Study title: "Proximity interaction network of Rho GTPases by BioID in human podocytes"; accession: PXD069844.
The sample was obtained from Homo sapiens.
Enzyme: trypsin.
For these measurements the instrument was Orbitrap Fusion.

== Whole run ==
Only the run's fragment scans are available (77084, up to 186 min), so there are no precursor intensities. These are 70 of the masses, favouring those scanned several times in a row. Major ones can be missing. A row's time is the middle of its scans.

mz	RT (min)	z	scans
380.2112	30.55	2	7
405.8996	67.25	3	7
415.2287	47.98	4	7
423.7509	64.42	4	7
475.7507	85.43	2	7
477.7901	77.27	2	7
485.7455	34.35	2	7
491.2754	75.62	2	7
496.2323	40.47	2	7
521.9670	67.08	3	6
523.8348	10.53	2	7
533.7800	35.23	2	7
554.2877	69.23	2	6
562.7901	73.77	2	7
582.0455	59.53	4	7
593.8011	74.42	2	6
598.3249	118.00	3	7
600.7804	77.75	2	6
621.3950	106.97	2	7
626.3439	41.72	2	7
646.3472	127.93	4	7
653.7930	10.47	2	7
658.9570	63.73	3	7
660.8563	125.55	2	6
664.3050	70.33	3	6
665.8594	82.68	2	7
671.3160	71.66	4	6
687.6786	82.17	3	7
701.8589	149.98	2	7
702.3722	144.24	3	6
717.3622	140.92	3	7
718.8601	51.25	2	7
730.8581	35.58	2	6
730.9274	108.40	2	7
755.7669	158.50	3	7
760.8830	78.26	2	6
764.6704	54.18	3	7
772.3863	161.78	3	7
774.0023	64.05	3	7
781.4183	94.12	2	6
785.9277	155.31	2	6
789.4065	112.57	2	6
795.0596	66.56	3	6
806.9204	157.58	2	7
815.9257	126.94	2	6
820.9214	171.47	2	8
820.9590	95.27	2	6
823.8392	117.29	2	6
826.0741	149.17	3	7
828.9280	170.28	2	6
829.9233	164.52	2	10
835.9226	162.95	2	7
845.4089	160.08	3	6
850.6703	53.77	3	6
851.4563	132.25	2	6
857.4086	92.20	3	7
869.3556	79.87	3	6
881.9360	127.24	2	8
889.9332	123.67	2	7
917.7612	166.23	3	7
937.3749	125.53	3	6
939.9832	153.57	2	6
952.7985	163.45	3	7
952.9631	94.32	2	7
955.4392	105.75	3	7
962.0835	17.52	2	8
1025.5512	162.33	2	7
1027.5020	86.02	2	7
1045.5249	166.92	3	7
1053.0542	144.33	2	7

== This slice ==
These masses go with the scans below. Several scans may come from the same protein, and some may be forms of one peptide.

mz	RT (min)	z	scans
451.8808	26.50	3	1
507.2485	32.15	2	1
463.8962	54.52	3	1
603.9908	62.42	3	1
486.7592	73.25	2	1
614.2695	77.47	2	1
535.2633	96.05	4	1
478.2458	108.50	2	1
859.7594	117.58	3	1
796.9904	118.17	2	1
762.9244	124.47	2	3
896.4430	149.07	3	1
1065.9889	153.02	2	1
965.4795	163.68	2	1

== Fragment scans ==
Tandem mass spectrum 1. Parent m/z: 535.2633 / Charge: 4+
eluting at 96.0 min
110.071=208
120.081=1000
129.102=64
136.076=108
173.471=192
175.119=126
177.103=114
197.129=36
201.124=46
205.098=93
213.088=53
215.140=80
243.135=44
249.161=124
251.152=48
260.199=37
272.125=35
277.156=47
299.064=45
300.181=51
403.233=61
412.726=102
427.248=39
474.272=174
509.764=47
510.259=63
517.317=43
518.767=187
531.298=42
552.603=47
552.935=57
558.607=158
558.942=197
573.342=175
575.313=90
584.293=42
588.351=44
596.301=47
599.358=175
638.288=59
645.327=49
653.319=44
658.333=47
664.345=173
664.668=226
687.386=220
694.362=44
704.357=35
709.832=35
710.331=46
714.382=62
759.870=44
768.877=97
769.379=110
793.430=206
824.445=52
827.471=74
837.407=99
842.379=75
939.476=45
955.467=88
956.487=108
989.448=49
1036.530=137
Candidate: FGFLHEEELPDHNVAVER
Confidence: 0.99
Protein: USP6 N-terminal-like protein (USP6NL, Q92738)
Ions assigned: 110.071 [H immonium] | 120.081 [F immonium] | 175.119 [y1] | 177.103 [a2] | 205.098 [b2] | 213.088 [PD internal] | 215.140 [EL-CO internal] | 243.135 [EL internal] | 251.152 [LH internal] | 403.233 [y3] | 412.726 [y7²⁺] | 474.272 [y4] | 509.764 [y9-H2O²⁺] | 510.259 [y9-NH3²⁺] | 518.767 [y9²⁺] | 558.607 [y14³⁺] | 558.942 [y14³⁺ M+1] | 573.342 [y5] | 575.313 [y10²⁺] | 596.301 [y15³⁺] | 645.327 [y16³⁺] | 687.386 [y6] | 704.357 [y12²⁺] | 759.870 [y13-H2O²⁺] | 768.877 [y13²⁺] | 769.379 [y13²⁺ M+1] | 824.445 [y7] | 837.407 [y14²⁺] | 939.476 [y8] | 989.448 [b8] | 1036.530 [y9]

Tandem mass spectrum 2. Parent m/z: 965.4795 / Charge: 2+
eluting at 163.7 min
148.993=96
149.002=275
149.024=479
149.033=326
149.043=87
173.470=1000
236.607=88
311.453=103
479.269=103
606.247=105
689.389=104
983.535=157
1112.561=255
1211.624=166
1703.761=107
Candidate: LSM[Oxidation]EELVEFFQETLAK
Confidence: 0.90
Protein: USP6 N-terminal-like protein (USP6NL, Q92738)
Ions assigned: 606.247 [b5] | 689.389 [y6] | 983.535 [y8] | 1112.561 [y9] | 1211.624 [y10]

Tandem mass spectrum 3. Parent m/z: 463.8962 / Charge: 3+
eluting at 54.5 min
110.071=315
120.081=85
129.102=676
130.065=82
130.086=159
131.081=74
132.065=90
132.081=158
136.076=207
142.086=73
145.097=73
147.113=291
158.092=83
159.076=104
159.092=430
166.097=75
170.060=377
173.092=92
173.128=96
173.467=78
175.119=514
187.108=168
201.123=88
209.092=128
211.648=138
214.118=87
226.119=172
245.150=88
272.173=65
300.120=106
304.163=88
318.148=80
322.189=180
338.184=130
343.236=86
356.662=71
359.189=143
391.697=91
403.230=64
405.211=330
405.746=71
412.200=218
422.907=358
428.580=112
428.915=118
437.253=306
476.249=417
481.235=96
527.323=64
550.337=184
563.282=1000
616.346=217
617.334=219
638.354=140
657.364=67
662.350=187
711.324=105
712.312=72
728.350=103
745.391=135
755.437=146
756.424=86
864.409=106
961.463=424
Candidate: WNKPSDVSATER
Confidence: 0.99
Protein: USP6 N-terminal-like protein (USP6NL, Q92738)
Ions assigned: 158.092 [y1-NH3] | 159.092 [W immonium] | 175.119 [y1] | 300.120 [PSD internal] | 304.163 [y2] | 405.211 [y3] | 412.200 [b3-NH3] | 476.249 [y4] | 481.235 [y9²⁺] | 563.282 [y5] | 662.350 [y6] | 864.409 [y8] | 961.463 [y9]

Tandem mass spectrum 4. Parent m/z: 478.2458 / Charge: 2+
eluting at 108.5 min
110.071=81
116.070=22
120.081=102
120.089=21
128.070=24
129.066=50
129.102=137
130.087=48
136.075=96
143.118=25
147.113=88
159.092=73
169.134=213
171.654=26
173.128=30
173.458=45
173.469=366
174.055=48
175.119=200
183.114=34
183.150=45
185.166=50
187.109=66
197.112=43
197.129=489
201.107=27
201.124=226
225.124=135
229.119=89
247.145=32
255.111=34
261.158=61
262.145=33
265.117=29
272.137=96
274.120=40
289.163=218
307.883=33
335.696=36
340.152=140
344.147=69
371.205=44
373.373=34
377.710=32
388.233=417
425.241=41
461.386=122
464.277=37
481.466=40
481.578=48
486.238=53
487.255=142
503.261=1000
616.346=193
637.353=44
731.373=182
Candidate: [Gln->pyro-Glu]-QIDLDVNR
Confidence: 0.99
Protein: USP6 N-terminal-like protein (USP6NL, Q92738)
Ions assigned: 175.119 [y1] | 197.129 [a2] | 201.124 [ID-CO internal] | 225.124 [b2] | 229.119 [ID internal] | 272.137 [y2-NH3] | 289.163 [y2] | 340.152 [b3] | 344.147 [DLD internal] | 371.205 [y3-NH3] | 388.233 [y3] | 486.238 [y4-NH3] | 503.261 [y4] | 616.346 [y5] | 731.373 [y6]

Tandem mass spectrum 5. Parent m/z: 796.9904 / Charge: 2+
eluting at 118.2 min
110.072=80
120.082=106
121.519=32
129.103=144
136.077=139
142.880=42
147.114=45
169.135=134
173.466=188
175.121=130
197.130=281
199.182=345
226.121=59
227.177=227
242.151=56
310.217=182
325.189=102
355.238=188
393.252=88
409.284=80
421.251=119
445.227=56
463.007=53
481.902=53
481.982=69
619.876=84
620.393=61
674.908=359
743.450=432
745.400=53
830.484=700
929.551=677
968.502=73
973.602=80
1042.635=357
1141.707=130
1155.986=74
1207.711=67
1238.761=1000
Candidate: LLQPVIVSPSGTILR
Confidence: 0.99
Protein: Syntaxin-binding protein 5 (STXBP5, Q5T5C0)
Ions assigned: 169.135 [PV-CO internal] | 175.121 [y1] | 197.130 [PV internal] | 199.182 [a2] | 226.121 [QP internal] | 227.177 [b2] | 242.151 [LQ internal] | 310.217 [PVI internal] | 325.189 [QPV internal] | 355.238 [b3] | 409.284 [PVIV internal] | 674.908 [y13-H2O²⁺] | 743.450 [y7] | 830.484 [y8] | 929.551 [y9] | 1042.635 [y10] | 1141.707 [y11] | 1238.761 [y12]

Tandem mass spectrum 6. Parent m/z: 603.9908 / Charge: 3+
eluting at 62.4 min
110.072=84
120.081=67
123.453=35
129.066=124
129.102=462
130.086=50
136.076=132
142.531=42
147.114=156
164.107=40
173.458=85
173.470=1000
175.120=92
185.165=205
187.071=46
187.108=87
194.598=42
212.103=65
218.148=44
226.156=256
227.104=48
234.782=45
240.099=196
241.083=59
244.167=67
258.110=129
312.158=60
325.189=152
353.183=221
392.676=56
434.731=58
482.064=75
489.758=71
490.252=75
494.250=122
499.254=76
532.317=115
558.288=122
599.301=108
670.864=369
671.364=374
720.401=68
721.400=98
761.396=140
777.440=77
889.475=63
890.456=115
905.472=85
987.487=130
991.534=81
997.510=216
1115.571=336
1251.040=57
Candidate: EQIVPKPEEEVAQK[Carboxymethyl]K
Confidence: 0.70
Protein: Large ribosomal subunit protein uL22 (RPL17, P18621), if the peptide is right
Ions assigned: 129.102 [y1-H2O] | 130.086 [y1-NH3] | 147.114 [y1] | 240.099 [b2-H2O] | 241.083 [b2-NH3] | 258.110 [b2] | 353.183 [b3-H2O] | 532.317 [y4] | 558.288 [y9²⁺] | 670.864 [y11²⁺] | 671.364 [y11²⁺ M+1] | 720.401 [y12²⁺] | 889.475 [y7] | 1115.571 [y9]

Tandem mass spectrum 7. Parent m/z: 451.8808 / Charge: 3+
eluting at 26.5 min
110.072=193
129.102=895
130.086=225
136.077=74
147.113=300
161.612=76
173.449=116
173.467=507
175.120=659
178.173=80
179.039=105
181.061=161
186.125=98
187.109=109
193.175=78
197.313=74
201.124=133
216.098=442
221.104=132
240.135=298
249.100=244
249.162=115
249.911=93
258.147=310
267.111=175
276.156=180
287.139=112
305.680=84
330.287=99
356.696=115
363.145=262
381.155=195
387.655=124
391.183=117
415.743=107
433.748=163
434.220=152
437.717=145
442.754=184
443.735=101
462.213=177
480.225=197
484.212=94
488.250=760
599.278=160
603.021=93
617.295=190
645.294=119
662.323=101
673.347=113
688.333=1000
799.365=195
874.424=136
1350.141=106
Candidate: EHNVPEEKDEK
Confidence: 0.99
Protein: Syntaxin-binding protein 5 (STXBP5, Q5T5C0)
Ions assigned: 110.072 [H immonium] | 129.102 [y1-H2O] | 130.086 [y1-NH3] | 147.113 [y1] | 249.100 [b2-H2O] | 258.147 [y2-H2O] | 267.111 [b2] | 276.156 [y2] | 363.145 [b3-H2O] | 381.155 [b3] | 391.183 [y3] | 437.717 [y7²⁺] | 462.213 [b4-H2O] | 480.225 [b4] | 874.424 [y7]

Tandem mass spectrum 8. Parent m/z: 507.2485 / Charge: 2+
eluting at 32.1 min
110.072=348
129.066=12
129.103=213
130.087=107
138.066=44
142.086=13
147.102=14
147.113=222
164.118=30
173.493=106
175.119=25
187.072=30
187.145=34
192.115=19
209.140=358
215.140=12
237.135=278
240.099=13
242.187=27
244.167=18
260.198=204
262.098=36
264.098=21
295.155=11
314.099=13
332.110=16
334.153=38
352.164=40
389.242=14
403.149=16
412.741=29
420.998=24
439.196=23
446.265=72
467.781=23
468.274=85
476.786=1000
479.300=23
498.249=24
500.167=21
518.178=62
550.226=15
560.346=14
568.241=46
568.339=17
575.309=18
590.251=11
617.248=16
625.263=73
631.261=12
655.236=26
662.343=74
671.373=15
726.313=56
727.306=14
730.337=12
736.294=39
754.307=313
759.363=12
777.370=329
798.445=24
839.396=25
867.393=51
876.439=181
Candidate: HVDSEGEIK
Confidence: 0.99
Protein: Biotin--protein ligase (HLCS, P50747)
Ions assigned: 110.072 [H immonium] | 129.103 [y1-H2O] | 130.087 [y1-NH3] | 147.113 [y1] | 187.072 [EG internal] | 209.140 [a2] | 237.135 [b2] | 242.187 [y2-H2O] | 260.198 [y2] | 314.099 [DSE-H2O internal] | 332.110 [DSE internal] | 334.153 [b3-H2O] | 352.164 [b3] | 389.242 [y3] | 403.149 [SEGE internal] | 439.196 [b4] | 446.265 [y4] | 498.249 [precursor-H2O²⁺] | 550.226 [b5-H2O] | 568.241 [b5] | 575.309 [y5] | 625.263 [b6] | 662.343 [y6] | 726.313 [a7] | 736.294 [b7-H2O] | 754.307 [b7] | 759.363 [y7-H2O] | 777.370 [y7] | 839.396 [a8] | 867.393 [b8] | 876.439 [y8]

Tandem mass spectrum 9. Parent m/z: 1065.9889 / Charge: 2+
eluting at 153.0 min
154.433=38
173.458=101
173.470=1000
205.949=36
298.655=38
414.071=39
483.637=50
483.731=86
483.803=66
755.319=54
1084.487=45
Candidate: TAFDDAIAELDTLNEDSYK
Confidence: 0.60
Protein: 14-3-3 protein gamma (YWHAG, P61981), if the peptide is right
Ions assigned: 755.319 [y6] | 1084.487 [y9]

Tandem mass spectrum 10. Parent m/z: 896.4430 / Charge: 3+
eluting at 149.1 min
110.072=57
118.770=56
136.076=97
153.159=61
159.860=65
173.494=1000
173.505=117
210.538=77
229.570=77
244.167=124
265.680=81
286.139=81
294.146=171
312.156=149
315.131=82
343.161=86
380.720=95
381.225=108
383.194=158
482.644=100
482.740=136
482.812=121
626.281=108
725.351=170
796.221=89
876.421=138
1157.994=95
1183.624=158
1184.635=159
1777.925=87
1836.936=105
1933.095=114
Candidate: [Gln->pyro-Glu]-QTVADQVLVGSYC[Carboxymethyl]VFSNQGGLVHPK
Confidence: 0.90
Protein: Eukaryotic translation initiation factor 6 (EIF6, P56537)
Ions assigned: 110.072 [H immonium] | 136.076 [Y immonium] | 244.167 [y2] | 286.139 [VAD internal] | 294.146 [b3-H2O] | 312.156 [b3] | 315.131 [ADQ internal] | 343.161 [DQV internal] | 381.225 [y3] | 383.194 [b4] | 626.281 [b6] | 725.351 [b7] | 1183.624 [y11] | 1184.635 [y11 M+1]

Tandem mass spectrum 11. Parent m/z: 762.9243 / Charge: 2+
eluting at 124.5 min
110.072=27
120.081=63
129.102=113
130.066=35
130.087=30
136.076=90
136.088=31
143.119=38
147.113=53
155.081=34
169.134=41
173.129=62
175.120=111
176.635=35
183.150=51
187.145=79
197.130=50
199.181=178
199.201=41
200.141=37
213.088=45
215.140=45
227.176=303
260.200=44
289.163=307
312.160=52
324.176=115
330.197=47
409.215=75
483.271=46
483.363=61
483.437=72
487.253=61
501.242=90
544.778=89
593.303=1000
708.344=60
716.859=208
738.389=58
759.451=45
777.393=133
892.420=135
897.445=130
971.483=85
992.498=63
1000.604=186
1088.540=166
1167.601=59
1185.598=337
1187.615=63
Candidate: LIIPPVDYLPDNR
Confidence: 0.99
Protein: USP6 N-terminal-like protein (USP6NL, Q92738)
Ions assigned: 136.076 [Y immonium] | 169.134 [PV-CO internal] | 175.120 [y1] | 197.130 [PV internal] | 199.181 [a2] | 213.088 [PD internal] | 227.176 [b2] | 289.163 [y2] | 501.242 [y4] | 544.778 [y9²⁺] | 593.303 [y10²⁺] | 777.393 [y6] | 892.420 [y7] | 1088.540 [y9] | 1185.598 [y10]

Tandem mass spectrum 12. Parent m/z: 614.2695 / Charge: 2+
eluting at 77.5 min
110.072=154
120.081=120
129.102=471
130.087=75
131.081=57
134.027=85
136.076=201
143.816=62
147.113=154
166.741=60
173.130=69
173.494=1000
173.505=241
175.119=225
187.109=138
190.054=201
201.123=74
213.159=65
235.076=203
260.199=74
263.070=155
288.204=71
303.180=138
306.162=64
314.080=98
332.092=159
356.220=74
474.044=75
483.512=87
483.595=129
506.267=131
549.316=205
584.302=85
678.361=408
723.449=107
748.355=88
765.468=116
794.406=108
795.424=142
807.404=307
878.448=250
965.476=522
Candidate: C[Carboxymethyl]TSAEEFVQR
Confidence: 0.99
Protein: Pre-mRNA-splicing factor ATP-dependent RNA helicase DHX16 (DHX16, O60231)
Ions assigned: 120.081 [F immonium] | 134.027 [a1] | 175.119 [y1] | 235.076 [a2] | 263.070 [b2] | 303.180 [y2] | 332.092 [b3-H2O] | 549.316 [y4] | 678.361 [y5] | 807.404 [y6] | 878.448 [y7] | 965.476 [y8]

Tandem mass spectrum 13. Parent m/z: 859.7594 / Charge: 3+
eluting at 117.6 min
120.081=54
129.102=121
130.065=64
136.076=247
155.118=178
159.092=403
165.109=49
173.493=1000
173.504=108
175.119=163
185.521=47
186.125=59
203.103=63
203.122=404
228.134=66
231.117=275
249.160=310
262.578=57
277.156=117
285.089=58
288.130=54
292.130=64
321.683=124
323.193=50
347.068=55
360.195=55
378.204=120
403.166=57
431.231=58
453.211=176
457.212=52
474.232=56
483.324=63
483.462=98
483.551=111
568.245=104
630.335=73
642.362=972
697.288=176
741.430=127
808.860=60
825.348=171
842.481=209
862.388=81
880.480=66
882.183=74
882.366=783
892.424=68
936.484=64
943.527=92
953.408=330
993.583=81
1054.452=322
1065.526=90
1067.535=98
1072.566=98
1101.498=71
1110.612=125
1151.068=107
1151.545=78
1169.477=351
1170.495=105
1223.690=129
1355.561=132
Candidate: LYTAWAYQHELEETTVPEIQR
Confidence: 0.90
Protein: Pre-mRNA-splicing factor ATP-dependent RNA helicase DHX16 (DHX16, O60231)
Ions assigned: 136.076 [Y immonium] | 159.092 [W immonium] | 175.119 [y1] | 249.160 [a2] | 277.156 [b2] | 321.683 [y5²⁺] | 360.195 [b3-H2O] | 378.204 [b3] | 431.231 [b4-H2O] | 642.362 [y5] | 741.430 [y6] | 842.481 [y7] | 943.527 [y8] | 1072.566 [y9] | 1151.068 [y19²⁺]

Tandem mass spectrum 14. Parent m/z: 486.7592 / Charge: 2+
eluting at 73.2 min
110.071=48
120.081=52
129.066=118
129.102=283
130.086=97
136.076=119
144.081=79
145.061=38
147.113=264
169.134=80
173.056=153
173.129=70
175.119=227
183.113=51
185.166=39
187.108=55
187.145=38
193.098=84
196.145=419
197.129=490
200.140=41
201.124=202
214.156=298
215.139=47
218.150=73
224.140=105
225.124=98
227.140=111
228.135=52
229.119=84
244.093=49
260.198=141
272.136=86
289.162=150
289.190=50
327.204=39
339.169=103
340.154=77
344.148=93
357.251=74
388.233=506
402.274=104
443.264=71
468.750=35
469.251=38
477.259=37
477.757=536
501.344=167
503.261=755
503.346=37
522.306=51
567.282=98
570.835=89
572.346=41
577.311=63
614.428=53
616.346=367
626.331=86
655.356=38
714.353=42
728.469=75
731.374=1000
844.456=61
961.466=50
Against scan 4, the neutral mass is about 17.03 Da heavier. Shared peaks include scan 4's y1, y2, y3, y4, y5 and y6.
Candidate: QIDLDVNR
Confidence: 0.99
Protein: USP6 N-terminal-like protein (USP6NL, Q92738)
Ions assigned: 175.119 [y1] | 201.124 [ID-CO internal] | 214.156 [a2] | 224.140 [b2-H2O] | 225.124 [b2-NH3] | 229.119 [ID internal] | 272.136 [y2-NH3] | 289.162 [y2] | 339.169 [b3-H2O] | 340.154 [b3-NH3] | 344.148 [DLD internal] | 388.233 [y3] | 477.757 [precursor-H2O²⁺] | 503.261 [y4] | 567.282 [b5-H2O] | 616.346 [y5] | 714.353 [y6-NH3] | 731.374 [y6] | 844.456 [y7]

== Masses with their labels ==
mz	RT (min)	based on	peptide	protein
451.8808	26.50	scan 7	EHNVPEEKDEK	STXBP5
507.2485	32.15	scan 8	HVDSEGEIK	HLCS
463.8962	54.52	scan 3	WNKPSDVSATER	USP6NL
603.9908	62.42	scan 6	EQIVPKPEEEVAQK[Carboxymethyl]K (uncertain)	RPL17, if the peptide is right
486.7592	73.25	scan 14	QIDLDVNR	USP6NL
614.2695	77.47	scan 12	C[Carboxymethyl]TSAEEFVQR	DHX16
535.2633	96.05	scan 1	FGFLHEEELPDHNVAVER	USP6NL
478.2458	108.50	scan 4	[Gln->pyro-Glu]-QIDLDVNR	USP6NL
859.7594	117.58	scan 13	LYTAWAYQHELEETTVPEIQR	DHX16
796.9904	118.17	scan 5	LLQPVIVSPSGTILR	STXBP5
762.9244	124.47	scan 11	LIIPPVDYLPDNR	USP6NL
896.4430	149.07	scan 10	[Gln->pyro-Glu]-QTVADQVLVGSYC[Carboxymethyl]VFSNQGGLVHPK	EIF6
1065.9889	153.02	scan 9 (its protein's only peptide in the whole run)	TAFDDAIAELDTLNEDSYK (uncertain)	YWHAG, if the peptide is right (rests on one peptide)
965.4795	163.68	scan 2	LSM[Oxidation]EELVEFFQETLAK	USP6NL

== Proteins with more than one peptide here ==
- Scans 1, 2, 3, 4, 11 and 14: 5 peptides of USP6 N-terminal-like protein (USP6NL, Q92738). These scans cover residues 48-65, 143-150, 314-329, 487-498 and 722-734 of its 828 residues.
- Scans 5 and 7: 2 peptides of Syntaxin-binding protein 5 (STXBP5, Q5T5C0). These scans cover residues 839-853 and 880-890 of its 1151 residues.
- Scans 12 and 13: 2 peptides of Pre-mRNA-splicing factor ATP-dependent RNA helicase DHX16 (DHX16, O60231). These scans cover residues 37-46 and 737-757 of its 1041 residues.